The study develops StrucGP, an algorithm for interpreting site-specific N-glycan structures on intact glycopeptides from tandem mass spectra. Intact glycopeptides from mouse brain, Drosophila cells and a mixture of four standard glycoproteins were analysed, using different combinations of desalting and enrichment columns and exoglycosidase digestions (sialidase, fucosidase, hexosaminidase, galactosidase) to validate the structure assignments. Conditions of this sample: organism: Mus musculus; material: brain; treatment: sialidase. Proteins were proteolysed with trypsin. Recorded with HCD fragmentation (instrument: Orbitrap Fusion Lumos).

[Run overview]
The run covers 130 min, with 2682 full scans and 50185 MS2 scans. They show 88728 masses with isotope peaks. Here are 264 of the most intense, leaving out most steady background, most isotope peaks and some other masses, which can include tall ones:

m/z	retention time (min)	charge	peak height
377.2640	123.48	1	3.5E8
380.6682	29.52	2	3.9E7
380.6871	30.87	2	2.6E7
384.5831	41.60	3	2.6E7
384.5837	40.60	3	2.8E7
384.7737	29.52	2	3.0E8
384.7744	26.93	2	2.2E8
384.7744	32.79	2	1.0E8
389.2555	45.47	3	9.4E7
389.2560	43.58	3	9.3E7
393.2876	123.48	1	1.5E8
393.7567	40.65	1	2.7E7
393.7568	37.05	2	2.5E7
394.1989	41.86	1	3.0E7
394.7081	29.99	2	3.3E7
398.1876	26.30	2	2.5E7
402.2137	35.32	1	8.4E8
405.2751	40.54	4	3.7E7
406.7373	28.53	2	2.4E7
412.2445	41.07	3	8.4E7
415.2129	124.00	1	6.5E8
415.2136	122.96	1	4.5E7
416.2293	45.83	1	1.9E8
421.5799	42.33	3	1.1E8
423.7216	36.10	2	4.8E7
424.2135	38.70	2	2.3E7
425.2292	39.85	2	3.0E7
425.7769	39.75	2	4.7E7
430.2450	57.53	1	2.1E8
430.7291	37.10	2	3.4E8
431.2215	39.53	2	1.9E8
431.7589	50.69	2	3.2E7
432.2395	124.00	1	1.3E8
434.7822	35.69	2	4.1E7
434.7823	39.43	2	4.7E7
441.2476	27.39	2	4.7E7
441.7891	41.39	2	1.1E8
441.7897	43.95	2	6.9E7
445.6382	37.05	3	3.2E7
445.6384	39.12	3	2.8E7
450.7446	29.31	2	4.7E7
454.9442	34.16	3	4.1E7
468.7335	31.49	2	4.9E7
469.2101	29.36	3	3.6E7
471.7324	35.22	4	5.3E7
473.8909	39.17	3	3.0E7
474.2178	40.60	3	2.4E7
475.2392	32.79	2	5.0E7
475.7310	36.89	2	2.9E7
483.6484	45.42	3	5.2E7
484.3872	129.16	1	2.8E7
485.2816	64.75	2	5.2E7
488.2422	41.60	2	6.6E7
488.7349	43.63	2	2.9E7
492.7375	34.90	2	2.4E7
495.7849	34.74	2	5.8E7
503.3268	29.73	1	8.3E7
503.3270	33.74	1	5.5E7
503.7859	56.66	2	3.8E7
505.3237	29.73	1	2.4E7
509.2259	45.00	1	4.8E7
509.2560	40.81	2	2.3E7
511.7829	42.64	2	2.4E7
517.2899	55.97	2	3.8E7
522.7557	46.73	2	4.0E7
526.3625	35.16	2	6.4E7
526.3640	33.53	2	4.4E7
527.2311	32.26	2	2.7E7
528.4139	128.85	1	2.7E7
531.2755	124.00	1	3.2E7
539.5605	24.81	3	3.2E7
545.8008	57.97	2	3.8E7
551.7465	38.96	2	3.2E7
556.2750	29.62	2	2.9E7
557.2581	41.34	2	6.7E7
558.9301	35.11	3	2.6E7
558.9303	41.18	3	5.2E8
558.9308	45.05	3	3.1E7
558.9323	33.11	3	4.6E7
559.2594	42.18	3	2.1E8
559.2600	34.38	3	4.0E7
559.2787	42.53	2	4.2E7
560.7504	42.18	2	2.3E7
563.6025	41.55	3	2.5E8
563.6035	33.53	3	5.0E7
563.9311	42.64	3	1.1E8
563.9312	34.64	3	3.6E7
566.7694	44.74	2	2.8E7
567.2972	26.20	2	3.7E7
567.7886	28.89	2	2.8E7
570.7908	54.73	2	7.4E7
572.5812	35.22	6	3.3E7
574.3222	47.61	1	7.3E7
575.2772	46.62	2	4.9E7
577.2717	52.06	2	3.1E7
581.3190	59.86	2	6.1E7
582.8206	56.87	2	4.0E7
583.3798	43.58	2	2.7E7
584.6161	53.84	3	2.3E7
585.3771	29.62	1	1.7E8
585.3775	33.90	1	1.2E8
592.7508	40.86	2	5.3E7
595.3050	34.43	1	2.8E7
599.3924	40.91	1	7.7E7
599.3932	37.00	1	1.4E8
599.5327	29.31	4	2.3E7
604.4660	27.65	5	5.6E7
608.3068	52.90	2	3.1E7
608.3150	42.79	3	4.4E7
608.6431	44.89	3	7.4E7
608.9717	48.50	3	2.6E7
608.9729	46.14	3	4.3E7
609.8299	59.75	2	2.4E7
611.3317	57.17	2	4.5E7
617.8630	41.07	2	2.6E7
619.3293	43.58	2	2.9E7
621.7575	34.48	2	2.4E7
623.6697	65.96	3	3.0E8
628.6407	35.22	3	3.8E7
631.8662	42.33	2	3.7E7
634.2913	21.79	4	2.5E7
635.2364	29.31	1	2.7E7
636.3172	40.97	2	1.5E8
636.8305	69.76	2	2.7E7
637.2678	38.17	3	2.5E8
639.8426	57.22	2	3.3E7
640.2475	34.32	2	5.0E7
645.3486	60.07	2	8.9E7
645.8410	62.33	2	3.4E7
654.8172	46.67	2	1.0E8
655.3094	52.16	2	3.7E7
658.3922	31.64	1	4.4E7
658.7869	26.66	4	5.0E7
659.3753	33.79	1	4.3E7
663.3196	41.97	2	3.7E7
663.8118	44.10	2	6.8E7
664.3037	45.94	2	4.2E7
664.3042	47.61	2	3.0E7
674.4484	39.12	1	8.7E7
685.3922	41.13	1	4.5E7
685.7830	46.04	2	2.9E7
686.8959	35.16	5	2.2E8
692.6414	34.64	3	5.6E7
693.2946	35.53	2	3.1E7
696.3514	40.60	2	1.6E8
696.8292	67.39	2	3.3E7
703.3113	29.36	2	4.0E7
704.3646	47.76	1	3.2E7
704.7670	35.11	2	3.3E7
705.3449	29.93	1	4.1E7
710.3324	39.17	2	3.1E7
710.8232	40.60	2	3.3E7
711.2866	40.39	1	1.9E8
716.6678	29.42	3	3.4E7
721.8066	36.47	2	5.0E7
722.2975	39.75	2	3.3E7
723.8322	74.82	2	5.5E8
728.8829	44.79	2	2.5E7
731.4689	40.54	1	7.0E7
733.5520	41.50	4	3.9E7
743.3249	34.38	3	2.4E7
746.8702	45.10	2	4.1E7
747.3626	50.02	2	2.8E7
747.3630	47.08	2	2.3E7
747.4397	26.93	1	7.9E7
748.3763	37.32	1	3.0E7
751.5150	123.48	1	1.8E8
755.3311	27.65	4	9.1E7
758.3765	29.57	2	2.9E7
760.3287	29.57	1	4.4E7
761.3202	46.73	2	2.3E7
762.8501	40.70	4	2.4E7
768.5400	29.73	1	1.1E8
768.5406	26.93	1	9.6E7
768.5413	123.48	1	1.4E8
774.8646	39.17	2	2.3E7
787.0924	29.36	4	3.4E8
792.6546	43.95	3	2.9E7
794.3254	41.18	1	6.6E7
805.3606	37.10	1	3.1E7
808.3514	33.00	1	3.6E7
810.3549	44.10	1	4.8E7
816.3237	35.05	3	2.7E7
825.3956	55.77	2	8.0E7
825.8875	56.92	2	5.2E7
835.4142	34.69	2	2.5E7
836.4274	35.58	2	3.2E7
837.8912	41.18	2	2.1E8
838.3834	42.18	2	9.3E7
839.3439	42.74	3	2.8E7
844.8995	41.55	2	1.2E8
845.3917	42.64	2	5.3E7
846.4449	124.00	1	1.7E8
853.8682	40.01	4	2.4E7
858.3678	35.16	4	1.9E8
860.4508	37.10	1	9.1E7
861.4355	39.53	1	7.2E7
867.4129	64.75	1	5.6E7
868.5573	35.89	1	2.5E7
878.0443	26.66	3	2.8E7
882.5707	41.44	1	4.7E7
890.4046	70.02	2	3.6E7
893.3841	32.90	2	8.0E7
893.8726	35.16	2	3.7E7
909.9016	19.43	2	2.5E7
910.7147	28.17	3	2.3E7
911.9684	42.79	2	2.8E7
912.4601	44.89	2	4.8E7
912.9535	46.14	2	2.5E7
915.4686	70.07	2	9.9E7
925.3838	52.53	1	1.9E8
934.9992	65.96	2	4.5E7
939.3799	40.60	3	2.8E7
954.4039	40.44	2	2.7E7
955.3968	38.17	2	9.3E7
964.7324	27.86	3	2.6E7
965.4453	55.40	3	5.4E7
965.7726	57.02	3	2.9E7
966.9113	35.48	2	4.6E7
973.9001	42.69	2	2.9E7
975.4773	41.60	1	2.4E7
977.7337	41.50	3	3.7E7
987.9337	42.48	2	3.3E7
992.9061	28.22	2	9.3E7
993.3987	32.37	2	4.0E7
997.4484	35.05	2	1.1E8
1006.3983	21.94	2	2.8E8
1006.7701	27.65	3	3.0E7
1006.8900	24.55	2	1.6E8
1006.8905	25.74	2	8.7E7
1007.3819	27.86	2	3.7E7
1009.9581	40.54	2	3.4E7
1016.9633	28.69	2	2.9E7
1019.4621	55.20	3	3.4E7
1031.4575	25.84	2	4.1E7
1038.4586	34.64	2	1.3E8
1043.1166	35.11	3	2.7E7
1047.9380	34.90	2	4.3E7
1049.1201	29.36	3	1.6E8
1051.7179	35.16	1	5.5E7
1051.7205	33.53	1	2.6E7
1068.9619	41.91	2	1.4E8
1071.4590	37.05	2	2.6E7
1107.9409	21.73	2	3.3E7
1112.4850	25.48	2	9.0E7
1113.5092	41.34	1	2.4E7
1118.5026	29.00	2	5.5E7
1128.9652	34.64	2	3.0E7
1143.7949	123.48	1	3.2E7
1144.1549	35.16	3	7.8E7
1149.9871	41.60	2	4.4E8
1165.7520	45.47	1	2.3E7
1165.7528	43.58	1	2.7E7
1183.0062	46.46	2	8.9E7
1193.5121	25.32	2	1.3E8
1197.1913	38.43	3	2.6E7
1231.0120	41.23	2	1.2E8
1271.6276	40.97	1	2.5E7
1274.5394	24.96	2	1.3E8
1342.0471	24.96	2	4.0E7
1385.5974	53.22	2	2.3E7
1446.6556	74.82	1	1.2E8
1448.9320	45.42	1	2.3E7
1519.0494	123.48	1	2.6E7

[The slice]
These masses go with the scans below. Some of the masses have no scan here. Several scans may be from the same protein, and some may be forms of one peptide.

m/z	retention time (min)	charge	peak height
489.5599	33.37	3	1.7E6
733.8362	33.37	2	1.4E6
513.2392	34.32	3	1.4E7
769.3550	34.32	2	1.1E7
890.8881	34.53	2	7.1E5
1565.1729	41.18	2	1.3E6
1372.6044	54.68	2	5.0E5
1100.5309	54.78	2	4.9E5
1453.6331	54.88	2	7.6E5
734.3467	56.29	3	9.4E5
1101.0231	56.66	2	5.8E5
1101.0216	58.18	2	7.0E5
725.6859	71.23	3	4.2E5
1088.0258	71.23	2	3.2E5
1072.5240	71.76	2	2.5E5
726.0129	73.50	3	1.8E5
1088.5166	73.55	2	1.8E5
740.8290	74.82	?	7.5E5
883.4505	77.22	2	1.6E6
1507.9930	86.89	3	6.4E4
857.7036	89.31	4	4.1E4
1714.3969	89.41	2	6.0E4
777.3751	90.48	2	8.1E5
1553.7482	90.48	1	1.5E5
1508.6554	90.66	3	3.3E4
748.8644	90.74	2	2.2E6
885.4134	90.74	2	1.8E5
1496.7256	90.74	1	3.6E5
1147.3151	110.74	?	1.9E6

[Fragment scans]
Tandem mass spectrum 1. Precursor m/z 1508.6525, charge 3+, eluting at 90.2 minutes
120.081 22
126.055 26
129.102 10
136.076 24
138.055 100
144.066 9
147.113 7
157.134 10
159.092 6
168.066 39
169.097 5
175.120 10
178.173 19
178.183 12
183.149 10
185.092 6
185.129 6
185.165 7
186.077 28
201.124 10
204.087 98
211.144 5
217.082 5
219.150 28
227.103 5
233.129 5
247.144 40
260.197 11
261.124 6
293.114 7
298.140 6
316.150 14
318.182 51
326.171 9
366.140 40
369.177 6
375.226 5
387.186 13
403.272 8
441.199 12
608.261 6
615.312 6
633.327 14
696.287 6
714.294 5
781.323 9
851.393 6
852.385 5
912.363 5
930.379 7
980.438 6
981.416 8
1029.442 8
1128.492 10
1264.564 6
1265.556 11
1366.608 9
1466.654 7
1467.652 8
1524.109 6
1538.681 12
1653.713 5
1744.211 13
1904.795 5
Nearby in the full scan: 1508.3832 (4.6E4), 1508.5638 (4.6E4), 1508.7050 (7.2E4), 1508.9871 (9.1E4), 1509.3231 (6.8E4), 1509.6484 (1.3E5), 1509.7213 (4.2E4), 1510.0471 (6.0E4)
ID: FVAISDLYEPIDDGSESQVFC[Carbamidomethyl]SC[Carbamidomethyl]SYDATTHFETTC[Carbamidomethyl]N[Deamidated]DIK via the M+1 peak, probability 90%
Ions assigned: {"120.081": "immonium F", "129.102": "y1-18", "136.076": "immonium Y", "147.113": "y1", "219.150": "a2", "247.144": "b2", "260.197": "y2", "298.140": "int ISD-18", "316.150": "int ISD", "318.182": "b3", "326.171": "int PID", "375.226": "y3", "387.186": "int AISD", "441.199": "int PIDD", "615.312": "b6-18", "633.327": "b6", "852.385": "y7", "981.416": "y8", "1128.492": "y9", "1265.556": "y10", "1366.608": "y11", "1467.652": "y12", "1538.681": "y13", "1653.713": "y14"}

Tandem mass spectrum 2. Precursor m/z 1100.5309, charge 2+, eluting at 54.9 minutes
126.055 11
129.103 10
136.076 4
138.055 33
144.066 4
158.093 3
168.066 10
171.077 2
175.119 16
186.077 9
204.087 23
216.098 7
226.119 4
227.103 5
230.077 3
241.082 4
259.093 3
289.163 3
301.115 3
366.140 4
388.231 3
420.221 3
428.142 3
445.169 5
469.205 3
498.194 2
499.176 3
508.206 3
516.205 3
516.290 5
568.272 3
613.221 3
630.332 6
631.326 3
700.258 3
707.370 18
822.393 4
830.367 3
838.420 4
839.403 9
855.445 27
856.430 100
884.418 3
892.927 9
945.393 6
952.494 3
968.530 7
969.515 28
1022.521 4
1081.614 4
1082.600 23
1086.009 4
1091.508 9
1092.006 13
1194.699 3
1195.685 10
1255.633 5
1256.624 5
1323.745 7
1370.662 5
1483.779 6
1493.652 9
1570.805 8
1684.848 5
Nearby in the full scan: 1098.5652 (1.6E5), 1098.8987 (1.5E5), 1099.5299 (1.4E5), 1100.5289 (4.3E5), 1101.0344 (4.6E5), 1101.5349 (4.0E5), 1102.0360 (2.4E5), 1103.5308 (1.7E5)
ID: NTNDANSC[Carbamidomethyl]QIIIPQ[Deamidated]NQVNR, probability 85%; else NTNDANSC[Carbamidomethyl]QIIIPQN[Deamidated]QVNR, probability 15%
Ions assigned (top candidate): {"158.093": "y1-17", "175.119": "y1", "216.098": "b2", "227.103": "int PQ[Deamidated]", "230.077": "int ND", "289.163": "y2", "301.115": "int NDA", "388.231": "y3", "428.142": "b4-17", "445.169": "b4", "469.205": "int PQ[Deamidated]NQ", "498.194": "b5-18", "499.176": "b5-17", "516.205": "b5", "516.290": "y4", "568.272": "int PQ[Deamidated]NQV", "613.221": "b6-17", "630.332": "y5", "700.258": "b7-17", "839.403": "y7-17", "856.430": "y7", "952.494": "y8-17", "969.515": "y8", "1082.600": "y9", "1092.006": "p-17^2+", "1195.685": "y10", "1323.745": "y11", "1483.779": "y12", "1570.805": "y13", "1684.848": "y14"}

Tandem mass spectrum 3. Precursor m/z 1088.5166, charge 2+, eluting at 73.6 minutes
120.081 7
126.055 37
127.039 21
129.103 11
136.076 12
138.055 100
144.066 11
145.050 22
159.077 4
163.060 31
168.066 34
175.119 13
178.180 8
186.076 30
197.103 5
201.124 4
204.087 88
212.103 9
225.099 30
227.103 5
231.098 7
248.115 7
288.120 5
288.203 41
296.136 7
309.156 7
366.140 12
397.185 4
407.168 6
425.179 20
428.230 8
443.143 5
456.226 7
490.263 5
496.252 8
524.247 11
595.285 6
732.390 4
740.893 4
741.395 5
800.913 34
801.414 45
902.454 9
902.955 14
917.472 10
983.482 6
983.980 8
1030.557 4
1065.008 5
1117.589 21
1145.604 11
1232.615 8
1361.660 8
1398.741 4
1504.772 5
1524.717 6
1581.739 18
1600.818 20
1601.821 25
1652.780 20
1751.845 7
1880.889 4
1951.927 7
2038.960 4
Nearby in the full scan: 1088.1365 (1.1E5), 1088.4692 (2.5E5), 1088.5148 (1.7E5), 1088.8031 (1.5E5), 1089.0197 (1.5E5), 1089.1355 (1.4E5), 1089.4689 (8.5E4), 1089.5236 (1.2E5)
ID: HSAEVAGYQ[Deamidated]DSIGQLESDLR, probability 99%
Ions assigned: {"136.076": "immonium Y", "175.119": "y1", "197.103": "a2", "225.099": "b2", "288.120": "int SAE", "288.203": "y2", "296.136": "b3", "397.185": "a4", "407.168": "b4-18", "425.179": "b4", "490.263": "y4", "496.252": "a5", "524.247": "b5", "595.285": "b6", "732.390": "y6", "917.472": "y8", "1030.557": "y9", "1117.589": "y10", "1232.615": "y11", "1361.660": "y12", "1524.717": "y13", "1581.739": "y14", "1652.780": "y15", "1751.845": "y16", "1880.889": "y17", "1951.927": "y18", "2038.960": "y19"}

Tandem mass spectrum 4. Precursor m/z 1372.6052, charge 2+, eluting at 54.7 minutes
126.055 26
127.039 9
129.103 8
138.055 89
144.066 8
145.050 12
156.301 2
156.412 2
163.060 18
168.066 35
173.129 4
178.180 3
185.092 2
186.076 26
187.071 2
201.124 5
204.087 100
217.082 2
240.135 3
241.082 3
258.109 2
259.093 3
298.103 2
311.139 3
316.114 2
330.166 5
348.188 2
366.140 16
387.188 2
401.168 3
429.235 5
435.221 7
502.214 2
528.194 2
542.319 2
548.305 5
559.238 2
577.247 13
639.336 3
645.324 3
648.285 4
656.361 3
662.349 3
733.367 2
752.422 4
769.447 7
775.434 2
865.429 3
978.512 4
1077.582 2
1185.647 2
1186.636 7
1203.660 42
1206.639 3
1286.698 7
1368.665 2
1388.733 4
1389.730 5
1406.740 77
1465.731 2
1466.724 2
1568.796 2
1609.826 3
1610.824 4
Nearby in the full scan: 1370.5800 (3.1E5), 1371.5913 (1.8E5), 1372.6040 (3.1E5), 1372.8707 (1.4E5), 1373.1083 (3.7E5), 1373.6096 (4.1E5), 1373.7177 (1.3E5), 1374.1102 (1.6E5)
ID: SLEVLN[Glycan:HexNAc2Hex7]LSSNK, probability 90%
Ions assigned: {"129.103": "y1-18", "138.055": "HexNAc fragment", "144.066": "HexNAc fragment", "168.066": "HexNAc-2H2O", "173.129": "a2", "186.076": "HexNAc-H2O", "201.124": "b2", "204.087": "HexNAc", "330.166": "b3", "348.188": "y3", "366.140": "HexHexNAc", "429.235": "b4", "435.221": "y4", "528.194": "Hex2HexNAc", "542.319": "b5", "548.305": "y5", "639.336": "b6-17", "645.324": "y6-17", "656.361": "b6", "662.349": "y6", "752.422": "b7-17", "769.447": "b7", "775.434": "y7", "1203.660": "Y0", "1406.740": "Y1", "1609.826": "Y2", "1610.824": "Y2 isotope"}

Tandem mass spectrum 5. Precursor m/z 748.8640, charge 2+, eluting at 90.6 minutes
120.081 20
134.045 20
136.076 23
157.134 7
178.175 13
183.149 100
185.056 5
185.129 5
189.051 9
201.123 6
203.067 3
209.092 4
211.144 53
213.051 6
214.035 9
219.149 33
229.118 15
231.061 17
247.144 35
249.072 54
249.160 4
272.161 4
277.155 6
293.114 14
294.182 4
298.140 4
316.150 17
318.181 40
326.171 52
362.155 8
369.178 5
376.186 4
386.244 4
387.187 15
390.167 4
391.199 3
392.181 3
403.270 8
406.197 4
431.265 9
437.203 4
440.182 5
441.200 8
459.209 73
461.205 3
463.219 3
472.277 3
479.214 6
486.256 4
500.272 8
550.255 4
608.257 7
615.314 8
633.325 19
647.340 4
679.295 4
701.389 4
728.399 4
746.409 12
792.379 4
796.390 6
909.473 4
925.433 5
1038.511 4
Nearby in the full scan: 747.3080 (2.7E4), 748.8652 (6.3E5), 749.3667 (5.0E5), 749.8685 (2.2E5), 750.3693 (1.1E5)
ID: FVAISDLYEPIDD, probability 99%
Ions assigned: {"120.081": "immonium F", "134.045": "y1", "136.076": "immonium Y", "157.134": "int AI-28", "183.149": "int PI-28", "185.056": "int SD-18", "185.129": "int AI", "201.123": "int IS", "203.067": "int SD", "211.144": "int PI", "219.149": "a2", "229.118": "int DL", "231.061": "y2-18", "247.144": "b2", "249.072": "y2", "249.160": "int LY-28", "272.161": "int AIS", "277.155": "int LY", "293.114": "int YE", "298.140": "int ISD-18", "316.150": "int ISD", "318.181": "b3", "326.171": "int PID", "362.155": "y3", "387.187": "int AISD", "390.167": "int YEP", "392.181": "int DLY", "403.270": "a4", "406.197": "int LYE", "431.265": "b4", "441.200": "y4-18", "459.209": "y4", "479.214": "int SDLY", "615.314": "b6-18", "633.325": "b6", "728.399": "b7-18", "746.409": "b7", "909.473": "b8", "1038.511": "b9"}

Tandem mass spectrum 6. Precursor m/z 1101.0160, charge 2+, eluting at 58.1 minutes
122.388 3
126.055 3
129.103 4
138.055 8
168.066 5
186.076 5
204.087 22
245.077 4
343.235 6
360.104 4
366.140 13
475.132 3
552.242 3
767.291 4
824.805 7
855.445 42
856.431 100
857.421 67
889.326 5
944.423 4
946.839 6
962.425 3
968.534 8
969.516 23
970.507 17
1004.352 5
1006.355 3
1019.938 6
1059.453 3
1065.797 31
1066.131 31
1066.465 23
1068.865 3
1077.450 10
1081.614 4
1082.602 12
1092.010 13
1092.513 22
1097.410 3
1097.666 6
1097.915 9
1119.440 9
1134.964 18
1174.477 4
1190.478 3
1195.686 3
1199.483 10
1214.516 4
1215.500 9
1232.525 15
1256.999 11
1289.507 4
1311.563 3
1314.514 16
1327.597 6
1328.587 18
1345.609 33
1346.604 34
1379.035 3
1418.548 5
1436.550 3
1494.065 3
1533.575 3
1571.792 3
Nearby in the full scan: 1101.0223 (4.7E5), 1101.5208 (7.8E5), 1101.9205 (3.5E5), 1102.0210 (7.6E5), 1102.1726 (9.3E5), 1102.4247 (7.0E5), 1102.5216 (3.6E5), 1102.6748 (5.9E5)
ID: NTNDANSC[Carbamidomethyl]Q[Deamidated]IIIPQNQVNR[Deamidated], probability 20%; else NTNDANSC[Carbamidomethyl]Q[Deamidated]IIIPQNQ[Deamidated]VNR, probability 10%; else NTNDANSC[Carbamidomethyl]Q[Deamidated]IIIPQ[Deamidated]NQVNR, probability 10%; else NTNDANSC[Carbamidomethyl]Q[Deamidated]IIIPQN[Deamidated]QVNR, probability 5%
Ions assigned (top candidate): {"856.431": "y7", "969.516": "y8", "1006.355": "b9", "1082.602": "y9", "1092.010": "p-18^2+", "1092.513": "p-17^2+", "1119.440": "b10", "1195.686": "y10", "1214.516": "b11-18", "1215.500": "b11-17", "1232.525": "b11", "1327.597": "b12-18", "1328.587": "b12-17", "1345.609": "b12", "1346.604": "b12 isotope", "1571.792": "y13"}

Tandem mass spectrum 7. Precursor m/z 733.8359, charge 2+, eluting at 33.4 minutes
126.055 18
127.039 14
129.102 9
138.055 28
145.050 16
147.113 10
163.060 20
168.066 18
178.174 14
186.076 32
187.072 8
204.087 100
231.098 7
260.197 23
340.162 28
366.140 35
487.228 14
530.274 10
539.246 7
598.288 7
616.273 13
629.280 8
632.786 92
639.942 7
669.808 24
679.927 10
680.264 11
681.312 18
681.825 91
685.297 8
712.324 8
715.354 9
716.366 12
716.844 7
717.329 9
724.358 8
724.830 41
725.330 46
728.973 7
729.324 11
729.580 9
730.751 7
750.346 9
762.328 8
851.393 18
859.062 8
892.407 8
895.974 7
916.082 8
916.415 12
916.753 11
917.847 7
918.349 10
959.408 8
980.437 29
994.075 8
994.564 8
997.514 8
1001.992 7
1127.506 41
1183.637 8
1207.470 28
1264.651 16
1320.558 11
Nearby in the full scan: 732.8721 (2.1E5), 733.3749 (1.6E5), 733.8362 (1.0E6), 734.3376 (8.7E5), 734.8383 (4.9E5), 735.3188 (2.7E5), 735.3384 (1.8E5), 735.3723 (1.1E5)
ID: TTHFETTC[Carbamidomethyl]NDIK, probability 99%
Ions assigned: {"129.102": "y1-18", "147.113": "y1", "260.197": "y2", "340.162": "b3", "487.228": "b4", "616.273": "b5", "632.786": "y10^2+", "724.830": "p-18^2+", "725.330": "p-18^2+ isotope", "750.346": "y6", "851.393": "y7", "980.437": "y8", "1127.506": "y9", "1207.470": "b10", "1320.558": "b11"}

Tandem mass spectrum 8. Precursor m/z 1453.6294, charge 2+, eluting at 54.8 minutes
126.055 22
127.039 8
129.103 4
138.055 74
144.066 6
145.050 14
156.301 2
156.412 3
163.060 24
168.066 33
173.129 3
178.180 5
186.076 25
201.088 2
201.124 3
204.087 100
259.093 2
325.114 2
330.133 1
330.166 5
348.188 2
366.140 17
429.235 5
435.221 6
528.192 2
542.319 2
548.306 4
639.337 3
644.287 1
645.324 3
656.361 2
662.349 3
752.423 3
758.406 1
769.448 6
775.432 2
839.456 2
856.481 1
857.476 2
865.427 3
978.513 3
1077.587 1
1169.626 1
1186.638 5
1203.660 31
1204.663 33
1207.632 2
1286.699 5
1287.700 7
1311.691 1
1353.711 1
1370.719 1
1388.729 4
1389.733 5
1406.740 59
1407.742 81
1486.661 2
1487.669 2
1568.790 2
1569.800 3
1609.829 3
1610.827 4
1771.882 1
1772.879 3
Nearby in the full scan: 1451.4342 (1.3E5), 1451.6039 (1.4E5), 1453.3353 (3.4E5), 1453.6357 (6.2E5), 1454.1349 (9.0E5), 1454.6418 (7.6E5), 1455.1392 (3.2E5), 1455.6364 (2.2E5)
ID: SLEVLN[Glycan:HexNAc2Hex8]LSSNK, probability 90%
Ions assigned: {"129.103": "y1-18", "138.055": "HexNAc fragment", "144.066": "HexNAc fragment", "168.066": "HexNAc-2H2O", "173.129": "a2", "186.076": "HexNAc-H2O", "201.124": "b2", "204.087": "HexNAc", "330.166": "b3", "348.188": "y3", "366.140": "HexHexNAc", "429.235": "b4", "435.221": "y4", "528.192": "Hex2HexNAc", "542.319": "b5", "548.306": "y5", "639.337": "b6-17", "645.324": "y6-17", "656.361": "b6", "662.349": "y6", "752.423": "b7-17", "758.406": "y7-17", "769.448": "b7", "775.432": "y7", "839.456": "b8-17", "856.481": "b8", "857.476": "y8-17", "1203.660": "Y0", "1204.663": "Y0 isotope", "1406.740": "Y1", "1407.742": "Y1 isotope", "1609.829": "Y2", "1610.827": "Y2 isotope", "1771.882": "Y3"}

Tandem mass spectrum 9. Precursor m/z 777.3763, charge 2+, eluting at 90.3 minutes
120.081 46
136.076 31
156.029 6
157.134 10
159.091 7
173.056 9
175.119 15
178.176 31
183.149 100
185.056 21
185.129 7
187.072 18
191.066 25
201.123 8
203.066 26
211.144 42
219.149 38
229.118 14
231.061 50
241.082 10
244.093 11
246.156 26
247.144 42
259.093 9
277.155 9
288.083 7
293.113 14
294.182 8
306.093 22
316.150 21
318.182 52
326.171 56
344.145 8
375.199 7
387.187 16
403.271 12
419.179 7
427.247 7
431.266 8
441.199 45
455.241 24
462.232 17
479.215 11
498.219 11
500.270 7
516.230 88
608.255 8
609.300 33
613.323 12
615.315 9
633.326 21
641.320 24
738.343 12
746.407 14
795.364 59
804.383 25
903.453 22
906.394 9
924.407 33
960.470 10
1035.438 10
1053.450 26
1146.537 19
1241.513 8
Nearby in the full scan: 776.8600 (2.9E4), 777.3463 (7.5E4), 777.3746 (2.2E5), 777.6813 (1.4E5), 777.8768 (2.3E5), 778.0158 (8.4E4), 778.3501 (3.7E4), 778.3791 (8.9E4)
Against scan 5, this peptide measures about 57.02 Da heavier. Shared peaks include scan 5's b2, b3, b4, b6 and b7. Moved by the same mass: scan 5's y1 to 191.066 (y2 here), y2 to 306.093 (y3 here), y3 to 419.179 (y4 here), y4 to 516.230 (y5 here).
ID: FVAISDLYEPIDDG, probability 99%
Ions assigned: {"120.081": "immonium F", "136.076": "immonium Y", "173.056": "y2-18", "191.066": "y2", "219.149": "a2", "247.144": "b2", "288.083": "y3-18", "306.093": "y3", "316.150": "int ISD", "318.182": "b3", "326.171": "int PID", "344.145": "int IDD", "387.187": "int AISD", "403.271": "a4", "419.179": "y4", "431.266": "b4", "441.199": "int PIDD", "479.215": "int SDLY", "498.219": "y5-18", "516.230": "y5", "615.315": "b6-18", "633.326": "b6", "746.407": "b7"}

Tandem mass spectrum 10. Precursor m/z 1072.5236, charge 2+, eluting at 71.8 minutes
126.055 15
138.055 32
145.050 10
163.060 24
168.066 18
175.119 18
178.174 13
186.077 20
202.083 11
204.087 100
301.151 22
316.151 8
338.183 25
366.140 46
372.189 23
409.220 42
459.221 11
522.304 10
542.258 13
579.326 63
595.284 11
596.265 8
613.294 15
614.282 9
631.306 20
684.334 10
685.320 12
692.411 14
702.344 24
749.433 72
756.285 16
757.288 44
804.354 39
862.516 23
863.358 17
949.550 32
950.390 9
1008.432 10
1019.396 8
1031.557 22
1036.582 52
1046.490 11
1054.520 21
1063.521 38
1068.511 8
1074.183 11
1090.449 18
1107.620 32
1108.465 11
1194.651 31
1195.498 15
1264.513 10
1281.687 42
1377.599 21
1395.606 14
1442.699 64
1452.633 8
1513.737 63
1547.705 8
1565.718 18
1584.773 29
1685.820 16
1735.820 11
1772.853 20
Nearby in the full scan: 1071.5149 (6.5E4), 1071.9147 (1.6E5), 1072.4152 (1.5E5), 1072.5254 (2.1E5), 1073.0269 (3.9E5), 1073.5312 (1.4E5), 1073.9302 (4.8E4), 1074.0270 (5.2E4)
ID: no peptide assigned

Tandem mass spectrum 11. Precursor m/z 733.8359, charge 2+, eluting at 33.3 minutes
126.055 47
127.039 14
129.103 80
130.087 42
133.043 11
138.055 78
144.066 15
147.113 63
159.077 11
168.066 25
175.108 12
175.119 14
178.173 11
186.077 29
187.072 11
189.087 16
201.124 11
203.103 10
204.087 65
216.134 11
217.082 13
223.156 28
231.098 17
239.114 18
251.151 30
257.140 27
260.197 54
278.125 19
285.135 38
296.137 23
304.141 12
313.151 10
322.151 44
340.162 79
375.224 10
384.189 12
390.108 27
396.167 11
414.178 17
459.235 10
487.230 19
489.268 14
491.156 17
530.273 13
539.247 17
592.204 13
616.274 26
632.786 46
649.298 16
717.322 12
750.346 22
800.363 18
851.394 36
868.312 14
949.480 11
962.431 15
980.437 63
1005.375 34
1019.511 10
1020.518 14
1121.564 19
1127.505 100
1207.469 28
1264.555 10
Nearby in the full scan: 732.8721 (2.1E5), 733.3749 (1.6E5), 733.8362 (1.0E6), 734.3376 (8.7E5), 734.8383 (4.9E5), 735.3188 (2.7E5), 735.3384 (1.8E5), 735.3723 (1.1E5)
Same precursor as scan 7 and at about the same time. The peaks in common include that scan's b10, y1, y2, y6, y7, y8, y9 and y10^2+.
ID: TTHFETTC[Carbamidomethyl]NDIK, probability 99%
Ions assigned: {"129.103": "y1-18", "130.087": "y1-17", "133.043": "immonium C(cam)", "147.113": "y1", "175.108": "a2", "203.103": "b2", "231.098": "int ET", "239.114": "int TH", "257.140": "int HF-28", "260.197": "y2", "285.135": "int HF", "322.151": "b3-18", "340.162": "b3", "375.224": "y3", "390.108": "int C[Carbamidomethyl]ND", "396.167": "int HFE-18", "414.178": "int HFE", "459.235": "a4", "487.230": "b4", "489.268": "y4", "491.156": "int TC[Carbamidomethyl]ND", "616.274": "b5", "632.786": "y10^2+", "649.298": "y5", "717.322": "b6", "750.346": "y6", "800.363": "b7-18", "851.394": "y7", "962.431": "y8-18", "980.437": "y8", "1127.505": "y9", "1207.469": "b10", "1264.555": "y10"}

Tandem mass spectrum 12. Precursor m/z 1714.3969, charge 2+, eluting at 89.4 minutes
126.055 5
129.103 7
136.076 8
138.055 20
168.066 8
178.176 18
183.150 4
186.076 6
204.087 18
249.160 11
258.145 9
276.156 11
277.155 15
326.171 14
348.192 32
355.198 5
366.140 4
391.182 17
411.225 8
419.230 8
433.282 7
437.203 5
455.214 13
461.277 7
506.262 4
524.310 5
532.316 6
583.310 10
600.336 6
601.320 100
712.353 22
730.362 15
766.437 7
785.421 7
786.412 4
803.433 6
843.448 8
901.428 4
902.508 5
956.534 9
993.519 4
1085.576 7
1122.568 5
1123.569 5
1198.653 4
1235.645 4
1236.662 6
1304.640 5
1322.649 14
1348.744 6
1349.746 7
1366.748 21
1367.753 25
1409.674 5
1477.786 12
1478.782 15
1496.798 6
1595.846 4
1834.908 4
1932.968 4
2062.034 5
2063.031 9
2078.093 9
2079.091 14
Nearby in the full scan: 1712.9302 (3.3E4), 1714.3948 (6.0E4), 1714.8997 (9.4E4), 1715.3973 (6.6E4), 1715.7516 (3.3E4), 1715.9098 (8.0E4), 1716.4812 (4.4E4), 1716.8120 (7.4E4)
ID: YIAIASTTVETAEPEKEVEPALELLEPIDQ[Deamidated]K, probability 99%
Ions assigned: {"129.103": "y1-18", "136.076": "immonium Y", "249.160": "a2", "258.145": "y2-18", "276.156": "y2", "277.155": "b2", "326.171": "int VEP", "348.192": "b3", "355.198": "int PEK", "391.182": "y3", "411.225": "int EPAL", "433.282": "a4", "455.214": "int EVEP", "461.277": "b4", "524.310": "int PALEL", "532.316": "b5", "583.310": "y5-18", "601.320": "y5", "712.353": "y6-18", "730.362": "y6", "803.433": "b8-18", "843.448": "y7", "902.508": "b9-18", "956.534": "y8", "1085.576": "y9", "1198.653": "y10", "1348.744": "y12-18", "1349.746": "y12-18 isotope", "1366.748": "y12", "1367.753": "y12 isotope", "1477.786": "y13-18", "1478.782": "y13-18 isotope", "1932.968": "b18", "2062.034": "b19", "2063.031": "b19 isotope", "2078.093": "y18", "2079.091": "y18 isotope"}

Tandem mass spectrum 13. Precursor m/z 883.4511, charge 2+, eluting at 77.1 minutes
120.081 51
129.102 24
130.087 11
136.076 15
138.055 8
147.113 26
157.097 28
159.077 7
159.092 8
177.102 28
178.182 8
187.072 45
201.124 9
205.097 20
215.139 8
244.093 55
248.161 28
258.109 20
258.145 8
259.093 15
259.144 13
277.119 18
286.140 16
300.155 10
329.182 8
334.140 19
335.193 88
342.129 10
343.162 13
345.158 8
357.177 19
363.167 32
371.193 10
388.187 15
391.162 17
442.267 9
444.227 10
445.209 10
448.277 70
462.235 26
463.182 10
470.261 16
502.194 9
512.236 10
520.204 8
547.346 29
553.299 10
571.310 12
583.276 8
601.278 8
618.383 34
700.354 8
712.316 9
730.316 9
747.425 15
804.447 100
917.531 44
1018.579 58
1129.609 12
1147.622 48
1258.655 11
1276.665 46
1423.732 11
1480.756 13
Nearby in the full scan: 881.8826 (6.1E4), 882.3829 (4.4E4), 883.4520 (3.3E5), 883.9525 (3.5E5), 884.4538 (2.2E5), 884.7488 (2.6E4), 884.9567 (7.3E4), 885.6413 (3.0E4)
ID: VGEGFEETLGEAVISTK, probability 75%; else VGEGFEETLGEAVLSTK, probability 25%
Ions assigned (top candidate): {"120.081": "immonium F", "129.102": "a2", "130.087": "y1-17", "147.113": "y1", "157.097": "b2", "159.077": "int GE-28", "177.102": "int GF-28", "187.072": "int GE", "201.124": "int IS", "205.097": "int GF", "215.139": "int TL", "244.093": "int GEG", "248.161": "y2", "258.109": "int GEA", "258.145": "a3", "259.093": "int EE", "277.119": "int FE", "286.140": "b3", "300.155": "int LGE", "334.140": "int EGF", "335.193": "y3", "343.162": "b4", "357.177": "int GEAV", "371.193": "int LGEA", "391.162": "int GEGF", "448.277": "y4", "463.182": "int EGFE", "547.346": "y5", "618.383": "y6", "747.425": "y7", "804.447": "y8", "917.531": "y9", "1018.579": "y10", "1129.609": "y11-18", "1147.622": "y11", "1258.655": "y12-18", "1276.665": "y12", "1423.732": "y13", "1480.756": "y14"}

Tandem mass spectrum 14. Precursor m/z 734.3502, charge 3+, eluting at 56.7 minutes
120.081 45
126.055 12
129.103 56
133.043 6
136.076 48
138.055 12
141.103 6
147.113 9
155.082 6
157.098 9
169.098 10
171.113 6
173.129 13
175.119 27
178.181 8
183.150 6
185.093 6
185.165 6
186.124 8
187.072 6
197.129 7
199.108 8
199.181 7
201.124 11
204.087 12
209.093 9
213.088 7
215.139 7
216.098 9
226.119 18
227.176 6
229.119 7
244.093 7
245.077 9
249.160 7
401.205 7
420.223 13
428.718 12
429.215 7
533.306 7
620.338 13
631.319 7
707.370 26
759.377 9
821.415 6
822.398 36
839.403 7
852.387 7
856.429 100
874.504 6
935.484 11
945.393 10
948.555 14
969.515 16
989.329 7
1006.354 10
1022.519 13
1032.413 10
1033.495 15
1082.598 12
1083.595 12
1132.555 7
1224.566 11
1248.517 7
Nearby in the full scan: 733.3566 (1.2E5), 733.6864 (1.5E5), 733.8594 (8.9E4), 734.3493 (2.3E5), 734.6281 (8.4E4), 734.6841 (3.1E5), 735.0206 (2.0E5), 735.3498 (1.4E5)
ID: NTNDANSC[Carbamidomethyl]Q[Deamidated]IIIPQNQ[Deamidated]VNR, probability 10%; else NTNDANSC[Carbamidomethyl]Q[Deamidated]IIIPQNQVN[Deamidated]R, probability 10%; else NTNDAN[Deamidated]SC[Carbamidomethyl]QIIIPQNQ[Deamidated]VNR, probability 10%; else NTNDAN[Deamidated]SC[Carbamidomethyl]QIIIPQNQVN[Deamidated]R, probability 10%
Ions assigned (top candidate): {"133.043": "immonium C(cam)", "175.119": "y1", "216.098": "b2", "428.718": "y7^2+", "631.319": "y5", "759.377": "y6", "839.403": "y7-17", "856.429": "y7", "969.515": "y8", "989.329": "b9-17", "1006.354": "b9", "1082.598": "y9", "1083.595": "y9 isotope"}

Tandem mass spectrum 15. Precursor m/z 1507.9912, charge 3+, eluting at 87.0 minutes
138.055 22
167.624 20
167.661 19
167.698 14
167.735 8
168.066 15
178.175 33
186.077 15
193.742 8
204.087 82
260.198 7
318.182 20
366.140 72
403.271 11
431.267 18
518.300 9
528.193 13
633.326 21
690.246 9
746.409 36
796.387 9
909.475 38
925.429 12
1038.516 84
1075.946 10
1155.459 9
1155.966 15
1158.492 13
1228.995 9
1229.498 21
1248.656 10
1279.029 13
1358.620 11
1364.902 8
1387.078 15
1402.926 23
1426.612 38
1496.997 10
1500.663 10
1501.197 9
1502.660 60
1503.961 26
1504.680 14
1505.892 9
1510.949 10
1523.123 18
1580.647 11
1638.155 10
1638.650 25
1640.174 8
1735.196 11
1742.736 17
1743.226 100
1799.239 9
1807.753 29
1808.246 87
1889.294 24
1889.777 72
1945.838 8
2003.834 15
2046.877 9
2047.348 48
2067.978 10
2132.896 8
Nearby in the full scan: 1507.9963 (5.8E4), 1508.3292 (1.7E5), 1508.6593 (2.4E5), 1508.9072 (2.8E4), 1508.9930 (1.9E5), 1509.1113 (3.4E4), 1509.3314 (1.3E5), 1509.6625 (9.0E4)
Compared with scan 9, this peptide measures about 2968.21 Da heavier. Recurring here: that scan's b3, b4, b6 and b7.
ID: FVAISDLYEPIDDGSESQVFC[Carbamidomethyl]SC[Carbamidomethyl]SYDATTHFETTC[Carbamidomethyl]NDIK, probability 90%
Ions assigned: {"260.198": "y2", "318.182": "b3", "403.271": "a4", "431.267": "b4", "518.300": "b5", "633.326": "b6", "746.409": "b7", "909.475": "b8", "1038.516": "b9", "1155.459": "y19^2+", "1155.966": "y19^2+ isotope", "1228.995": "y20^2+", "1229.498": "y20^2+ isotope", "1248.656": "b11", "1742.736": "y30^2+"}

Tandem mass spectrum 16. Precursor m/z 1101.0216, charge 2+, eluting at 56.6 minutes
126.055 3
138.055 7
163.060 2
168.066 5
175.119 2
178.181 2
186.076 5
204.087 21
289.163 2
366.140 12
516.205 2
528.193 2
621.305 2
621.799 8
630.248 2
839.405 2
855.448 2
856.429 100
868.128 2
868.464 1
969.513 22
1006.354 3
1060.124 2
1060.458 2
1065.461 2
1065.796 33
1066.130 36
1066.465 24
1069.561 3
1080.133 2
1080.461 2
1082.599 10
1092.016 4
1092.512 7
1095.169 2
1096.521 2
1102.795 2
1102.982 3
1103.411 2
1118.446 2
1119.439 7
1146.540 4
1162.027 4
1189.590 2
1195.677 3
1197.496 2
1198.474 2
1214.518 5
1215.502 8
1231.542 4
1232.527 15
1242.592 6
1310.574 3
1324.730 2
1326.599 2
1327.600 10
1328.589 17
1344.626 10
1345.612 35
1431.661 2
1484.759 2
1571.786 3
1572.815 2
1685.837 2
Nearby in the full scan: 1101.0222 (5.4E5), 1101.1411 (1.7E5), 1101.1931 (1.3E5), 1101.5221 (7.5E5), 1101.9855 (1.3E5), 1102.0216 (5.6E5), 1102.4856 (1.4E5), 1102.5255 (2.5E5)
ID: NTNDANSC[Carbamidomethyl]Q[Deamidated]IIIPQNQ[Deamidated]VNR, probability 45%; else NTNDANSC[Carbamidomethyl]Q[Deamidated]IIIPQN[Deamidated]QVNR, probability 30%; else NTNDANSC[Carbamidomethyl]Q[Deamidated]IIIPQ[Deamidated]NQVNR, probability 25%
Ions assigned (top candidate): {"175.119": "y1", "289.163": "y2", "516.205": "b5", "630.248": "b6", "839.405": "y7-17", "856.429": "y7", "969.513": "y8", "1006.354": "b9", "1082.599": "y9", "1092.016": "p-18^2+", "1092.512": "p-17^2+", "1119.439": "b10", "1195.677": "y10", "1214.518": "b11-18", "1215.502": "b11-17", "1232.527": "b11", "1324.730": "y11", "1327.600": "b12-18", "1328.589": "b12-17", "1345.612": "b12", "1484.759": "y12", "1571.786": "y13", "1685.837": "y14"}

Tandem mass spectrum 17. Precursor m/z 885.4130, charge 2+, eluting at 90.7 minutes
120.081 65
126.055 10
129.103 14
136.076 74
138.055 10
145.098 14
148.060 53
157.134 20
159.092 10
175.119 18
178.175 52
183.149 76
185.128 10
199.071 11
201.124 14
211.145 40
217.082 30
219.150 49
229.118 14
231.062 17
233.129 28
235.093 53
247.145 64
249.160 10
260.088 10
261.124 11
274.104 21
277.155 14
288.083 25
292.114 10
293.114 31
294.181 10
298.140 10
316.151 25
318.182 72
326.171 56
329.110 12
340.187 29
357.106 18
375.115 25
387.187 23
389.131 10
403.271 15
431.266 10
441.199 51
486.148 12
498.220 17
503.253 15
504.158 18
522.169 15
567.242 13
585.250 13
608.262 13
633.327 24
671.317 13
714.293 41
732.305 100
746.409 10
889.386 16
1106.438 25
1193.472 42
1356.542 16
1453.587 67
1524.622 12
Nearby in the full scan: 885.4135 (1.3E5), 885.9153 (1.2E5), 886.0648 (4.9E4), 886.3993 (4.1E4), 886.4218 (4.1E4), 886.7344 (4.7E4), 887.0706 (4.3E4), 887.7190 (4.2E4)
Relative to scan 9, the neutral mass is about 216.07 Da heavier. Recurring here: scan 9's b2, b3, b4, b6 and b7. Moved by the same mass: scan 9's y3 to 522.169 (y5 here), y5 to 732.305 (y7 here).
ID: FVAISDLYEPIDDGSE, probability 99%
Ions assigned: {"120.081": "immonium F", "136.076": "immonium Y", "148.060": "y1", "157.134": "int AI-28", "183.149": "int PI-28", "185.128": "int AI", "201.124": "int IS", "211.145": "int PI", "217.082": "y2-18", "219.150": "a2", "229.118": "int DL", "231.062": "int DD", "235.093": "y2", "247.145": "b2", "249.160": "int LY-28", "260.088": "int DGS", "274.104": "y3-18", "277.155": "int LY", "288.083": "int DDG", "292.114": "y3", "293.114": "int YE", "298.140": "int ISD-18", "316.151": "int ISD", "318.182": "b3", "326.171": "int PID", "340.187": "int EPI", "375.115": "int DDGS", "387.187": "int AISD", "389.131": "y4-18", "403.271": "a4", "431.266": "b4", "441.199": "int PIDD", "498.220": "int PIDDG", "503.253": "int LYEP", "504.158": "y5-18", "522.169": "y5", "585.250": "int PIDDGS", "633.327": "b6", "714.293": "y7-18", "732.305": "y7", "746.409": "b7"}

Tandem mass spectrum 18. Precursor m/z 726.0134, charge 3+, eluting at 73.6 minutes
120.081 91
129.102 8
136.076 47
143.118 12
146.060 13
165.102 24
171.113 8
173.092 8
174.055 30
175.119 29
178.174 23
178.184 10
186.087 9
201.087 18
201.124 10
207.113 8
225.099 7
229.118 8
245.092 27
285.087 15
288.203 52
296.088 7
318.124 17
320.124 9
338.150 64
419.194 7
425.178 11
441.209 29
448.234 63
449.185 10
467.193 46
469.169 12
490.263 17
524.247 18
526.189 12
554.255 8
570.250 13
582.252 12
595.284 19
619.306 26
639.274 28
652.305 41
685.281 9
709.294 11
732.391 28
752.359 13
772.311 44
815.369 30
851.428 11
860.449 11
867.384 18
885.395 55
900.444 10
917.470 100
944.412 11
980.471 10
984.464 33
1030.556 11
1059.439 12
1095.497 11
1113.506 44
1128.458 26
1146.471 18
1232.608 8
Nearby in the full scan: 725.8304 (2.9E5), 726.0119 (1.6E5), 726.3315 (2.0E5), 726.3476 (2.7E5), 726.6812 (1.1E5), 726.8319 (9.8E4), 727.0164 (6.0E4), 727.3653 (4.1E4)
The same neutral mass as scan 3, in a different charge state and at about the same time. The peaks in common include that scan's b6, y1, y2, y4, y6, y8, y9 and y11.
ID: HSAEVAGYQ[Deamidated]DSIGQLESDLR, probability 99%
Ions assigned: {"136.076": "immonium Y", "175.119": "y1", "225.099": "b2", "288.203": "y2", "425.178": "b4", "490.263": "y4", "524.247": "b5", "595.284": "b6", "619.306": "y5", "652.305": "b7", "732.391": "y6", "815.369": "b8", "860.449": "y7", "900.444": "y8-17", "917.470": "y8", "944.412": "b9", "1030.556": "y9", "1059.439": "b10", "1128.458": "b11-18", "1146.471": "b11", "1232.608": "y11"}

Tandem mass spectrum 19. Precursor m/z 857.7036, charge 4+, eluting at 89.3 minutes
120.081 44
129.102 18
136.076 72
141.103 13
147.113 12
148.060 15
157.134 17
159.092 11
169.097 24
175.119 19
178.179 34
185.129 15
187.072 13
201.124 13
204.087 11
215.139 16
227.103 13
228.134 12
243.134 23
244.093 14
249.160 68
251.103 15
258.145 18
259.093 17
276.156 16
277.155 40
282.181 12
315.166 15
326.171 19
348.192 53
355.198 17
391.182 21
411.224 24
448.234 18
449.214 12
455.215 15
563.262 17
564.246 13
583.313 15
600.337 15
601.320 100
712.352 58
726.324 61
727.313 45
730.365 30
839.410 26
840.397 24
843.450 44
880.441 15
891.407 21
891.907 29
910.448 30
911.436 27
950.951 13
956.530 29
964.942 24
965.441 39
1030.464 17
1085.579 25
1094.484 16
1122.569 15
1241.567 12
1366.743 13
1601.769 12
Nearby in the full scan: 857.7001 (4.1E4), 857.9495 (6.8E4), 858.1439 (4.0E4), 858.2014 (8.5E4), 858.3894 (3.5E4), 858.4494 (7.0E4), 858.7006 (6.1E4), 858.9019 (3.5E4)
Same neutral mass as scan 12, at another charge and at about the same time. The peaks in common include that scan's y2, y3, y5, y6, y7, y8, y9 and y12.
ID: YIAIASTTVETAEPEKEVEPALELLEPIDQ[Deamidated]K, probability 90%
Ions assigned: {"129.102": "y1-18", "136.076": "immonium Y", "147.113": "y1", "249.160": "a2", "258.145": "y2-18", "276.156": "y2", "277.155": "b2", "282.181": "int PAL", "326.171": "int VEP", "348.192": "b3", "355.198": "int PEK", "391.182": "y3", "411.224": "int EPAL", "455.215": "int EVEP", "583.313": "y5-18", "601.320": "y5", "712.352": "y6-18", "730.365": "y6", "843.450": "y7", "956.530": "y8", "1085.579": "y9", "1366.743": "y12"}

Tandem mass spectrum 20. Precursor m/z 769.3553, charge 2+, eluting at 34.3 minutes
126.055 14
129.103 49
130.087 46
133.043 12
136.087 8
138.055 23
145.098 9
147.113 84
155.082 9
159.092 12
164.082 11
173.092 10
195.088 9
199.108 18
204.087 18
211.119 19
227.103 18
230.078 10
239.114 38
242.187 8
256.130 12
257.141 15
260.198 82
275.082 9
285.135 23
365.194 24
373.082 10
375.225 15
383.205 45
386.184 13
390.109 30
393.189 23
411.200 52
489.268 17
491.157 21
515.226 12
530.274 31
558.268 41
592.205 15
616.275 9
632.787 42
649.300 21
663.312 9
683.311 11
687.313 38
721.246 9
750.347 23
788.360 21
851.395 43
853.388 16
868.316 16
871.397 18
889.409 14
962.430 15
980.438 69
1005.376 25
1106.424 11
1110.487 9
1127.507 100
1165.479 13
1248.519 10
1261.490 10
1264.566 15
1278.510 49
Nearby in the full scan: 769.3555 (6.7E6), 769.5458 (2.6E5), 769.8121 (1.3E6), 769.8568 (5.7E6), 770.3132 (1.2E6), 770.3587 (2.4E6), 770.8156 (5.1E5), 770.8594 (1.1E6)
Relative to scan 7, this peptide measures about 71.04 Da heavier. Recurring here: scan 7's y1, y2, y6, y7, y8, y9 and y10^2+. Moved by the same mass: scan 7's b3 to 411.200 (b4 here), b4 to 558.268 (b5 here), b5 to 687.313 (b6 here), b10 to 1278.510 (b11 here).
ID: ATTHFETTC[Carbamidomethyl]NDIK, probability 99%
Ions assigned: {"129.103": "y1-18", "130.087": "y1-17", "133.043": "immonium C(cam)", "145.098": "a2", "147.113": "y1", "155.082": "b2-18", "173.092": "b2", "211.119": "int TH-28", "230.078": "int ND", "239.114": "int TH", "242.187": "y2-18", "256.130": "b3-18", "257.141": "int HF-28", "260.198": "y2", "275.082": "int C[Carbamidomethyl]N", "285.135": "int HF", "375.225": "y3", "383.205": "a4", "386.184": "int THF", "390.109": "int C[Carbamidomethyl]ND", "393.189": "b4-18", "411.200": "b4", "489.268": "y4", "491.157": "int TC[Carbamidomethyl]ND", "515.226": "int THFE", "530.274": "a5", "558.268": "b5", "632.787": "y10^2+", "649.300": "y5", "683.311": "y11^2+", "687.313": "b6", "750.347": "y6", "788.360": "b7", "851.395": "y7", "871.397": "b8-18", "889.409": "b8", "962.430": "y8-18", "980.438": "y8", "1110.487": "y9-17", "1127.507": "y9", "1261.490": "b11-17", "1264.566": "y10", "1278.510": "b11"}

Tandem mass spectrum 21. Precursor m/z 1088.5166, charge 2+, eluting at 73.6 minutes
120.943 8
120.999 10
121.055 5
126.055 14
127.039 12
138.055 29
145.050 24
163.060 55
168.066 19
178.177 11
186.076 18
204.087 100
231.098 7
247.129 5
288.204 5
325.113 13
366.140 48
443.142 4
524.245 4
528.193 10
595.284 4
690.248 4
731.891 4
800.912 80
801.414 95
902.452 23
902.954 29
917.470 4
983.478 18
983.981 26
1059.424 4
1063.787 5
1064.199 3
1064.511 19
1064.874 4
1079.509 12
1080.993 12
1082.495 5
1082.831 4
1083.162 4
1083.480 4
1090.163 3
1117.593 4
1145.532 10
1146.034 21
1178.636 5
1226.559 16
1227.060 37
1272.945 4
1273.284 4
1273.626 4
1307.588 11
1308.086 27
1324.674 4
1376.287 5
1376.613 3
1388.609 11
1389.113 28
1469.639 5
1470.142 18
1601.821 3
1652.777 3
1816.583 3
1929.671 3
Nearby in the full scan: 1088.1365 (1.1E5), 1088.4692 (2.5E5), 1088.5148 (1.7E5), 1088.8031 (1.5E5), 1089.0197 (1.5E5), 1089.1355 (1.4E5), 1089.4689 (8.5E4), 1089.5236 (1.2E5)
ID: HSAEVAGYQ[Deamidated]DSIGQLESDLR, probability 25%
Ions assigned: {"288.204": "y2", "524.245": "b5", "595.284": "b6", "917.470": "y8", "1079.509": "p-18^2+", "1117.593": "y10", "1652.777": "y15"}

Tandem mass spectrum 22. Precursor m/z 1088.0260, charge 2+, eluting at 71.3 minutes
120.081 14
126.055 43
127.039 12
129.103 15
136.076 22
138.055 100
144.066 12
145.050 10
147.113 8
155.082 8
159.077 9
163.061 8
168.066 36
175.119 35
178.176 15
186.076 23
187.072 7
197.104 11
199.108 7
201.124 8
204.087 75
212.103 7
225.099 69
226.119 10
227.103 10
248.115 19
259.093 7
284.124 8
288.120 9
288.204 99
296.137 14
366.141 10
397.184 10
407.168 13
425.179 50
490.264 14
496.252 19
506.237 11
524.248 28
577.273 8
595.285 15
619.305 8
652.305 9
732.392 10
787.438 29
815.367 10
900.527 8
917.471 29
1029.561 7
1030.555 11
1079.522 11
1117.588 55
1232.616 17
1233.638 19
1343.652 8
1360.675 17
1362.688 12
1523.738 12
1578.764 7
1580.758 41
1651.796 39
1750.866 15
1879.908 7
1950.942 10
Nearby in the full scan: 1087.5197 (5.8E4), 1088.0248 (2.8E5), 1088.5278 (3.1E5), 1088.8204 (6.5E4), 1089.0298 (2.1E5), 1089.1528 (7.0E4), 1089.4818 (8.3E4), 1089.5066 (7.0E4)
Compared with scan 18, the neutral mass is about 0.98 Da lighter. The peaks in common include that scan's y1, y2, y4, y5, y6, y8, y9 and y11.
ID: HSAEVAGYQDSIGQLESDLR, probability 99%
Ions assigned: {"136.076": "immonium Y", "159.077": "int SA", "175.119": "y1", "197.104": "a2", "201.124": "int SI", "225.099": "b2", "288.120": "int SAE", "288.204": "y2", "296.137": "b3", "397.184": "a4", "407.168": "b4-18", "425.179": "b4", "490.264": "y4", "496.252": "a5", "506.237": "b5-18", "524.248": "b5", "577.273": "b6-18", "595.285": "b6", "619.305": "y5", "652.305": "b7", "732.392": "y6", "815.367": "b8", "917.471": "y8", "1030.555": "y9", "1117.588": "y10", "1232.616": "y11", "1343.652": "y12-17", "1360.675": "y12", "1523.738": "y13", "1580.758": "y14", "1651.796": "y15", "1750.866": "y16", "1879.908": "y17", "1950.942": "y18"}

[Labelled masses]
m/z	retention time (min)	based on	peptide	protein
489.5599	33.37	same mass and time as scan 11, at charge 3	TTHFETTC[Carbamidomethyl]NDIK	Gdi1
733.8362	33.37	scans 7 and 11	TTHFETTC[Carbamidomethyl]NDIK	Gdi1
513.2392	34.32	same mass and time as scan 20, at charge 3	ATTHFETTC[Carbamidomethyl]NDIK	Gdi1
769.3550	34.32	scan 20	ATTHFETTC[Carbamidomethyl]NDIK	Gdi1
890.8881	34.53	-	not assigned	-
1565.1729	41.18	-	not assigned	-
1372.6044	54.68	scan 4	SLEVLN[Glycan:HexNAc2Hex7]LSSNK	Omg
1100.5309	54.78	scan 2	NTNDANSC[Carbamidomethyl]QIIIPQ[Deamidated]NQVNR (site uncertain)	Gdi1 (or a close relative)
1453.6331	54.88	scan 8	SLEVLN[Glycan:HexNAc2Hex8]LSSNK	Omg
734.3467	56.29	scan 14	NTNDANSC[Carbamidomethyl]Q[Deamidated]IIIPQNQ[Deamidated]VNR (only a guess)	Gdi1 (or a close relative), if the peptide is right
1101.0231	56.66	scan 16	NTNDANSC[Carbamidomethyl]Q[Deamidated]IIIPQNQ[Deamidated]VNR (site uncertain)	Gdi1 (or a close relative)
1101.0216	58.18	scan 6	NTNDANSC[Carbamidomethyl]Q[Deamidated]IIIPQNQVNR[Deamidated] (only a guess)	Gdi1 (or a close relative), if the peptide is right
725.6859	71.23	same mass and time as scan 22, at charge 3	HSAEVAGYQDSIGQLESDLR	Ina
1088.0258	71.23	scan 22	HSAEVAGYQDSIGQLESDLR	Ina
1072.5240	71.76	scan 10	not assigned	-
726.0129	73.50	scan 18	HSAEVAGYQ[Deamidated]DSIGQLESDLR	Ina
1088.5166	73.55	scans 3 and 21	HSAEVAGYQ[Deamidated]DSIGQLESDLR	Ina
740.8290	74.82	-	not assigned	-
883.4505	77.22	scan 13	VGEGFEETLGEAVISTK (I or L uncertain)	Ina
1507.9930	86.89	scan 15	FVAISDLYEPIDDGSESQVFC[Carbamidomethyl]SC[Carbamidomethyl]SYDATTHFETTC[Carbamidomethyl]NDIK	Gdi1
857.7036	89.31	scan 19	YIAIASTTVETAEPEKEVEPALELLEPIDQ[Deamidated]K	Gdi1
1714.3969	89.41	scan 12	YIAIASTTVETAEPEKEVEPALELLEPIDQ[Deamidated]K	Gdi1
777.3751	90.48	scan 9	FVAISDLYEPIDDG	Gdi1
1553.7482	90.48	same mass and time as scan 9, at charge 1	FVAISDLYEPIDDG	Gdi1
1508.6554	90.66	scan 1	FVAISDLYEPIDDGSESQVFC[Carbamidomethyl]SC[Carbamidomethyl]SYDATTHFETTC[Carbamidomethyl]N[Deamidated]DIK via the M+1 peak	Gdi1
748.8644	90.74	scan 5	FVAISDLYEPIDD	Gdi1
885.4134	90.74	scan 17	FVAISDLYEPIDDGSE	Gdi1
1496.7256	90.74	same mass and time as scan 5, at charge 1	FVAISDLYEPIDD	Gdi1
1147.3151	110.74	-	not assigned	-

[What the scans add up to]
- Scans 1, 2, 5, 7, 9, 11, 12, 15, 16, 17, 19 and 20: 8 peptides of Rab GDP dissociation inhibitor alpha (Gdi1, P50396). These scans cover residues 310-328 and 349-418 of its 447 residues. 1 of the peptides could also come from a close relative. Scans 6 and 14 may belong here too.
- Scans 3, 13, 18 and 22: 2 peptides of Alpha-internexin (Ina, P46660). These scans cover residues 347-366 and 468-484 of its 501 residues. Scan 21 may belong here too.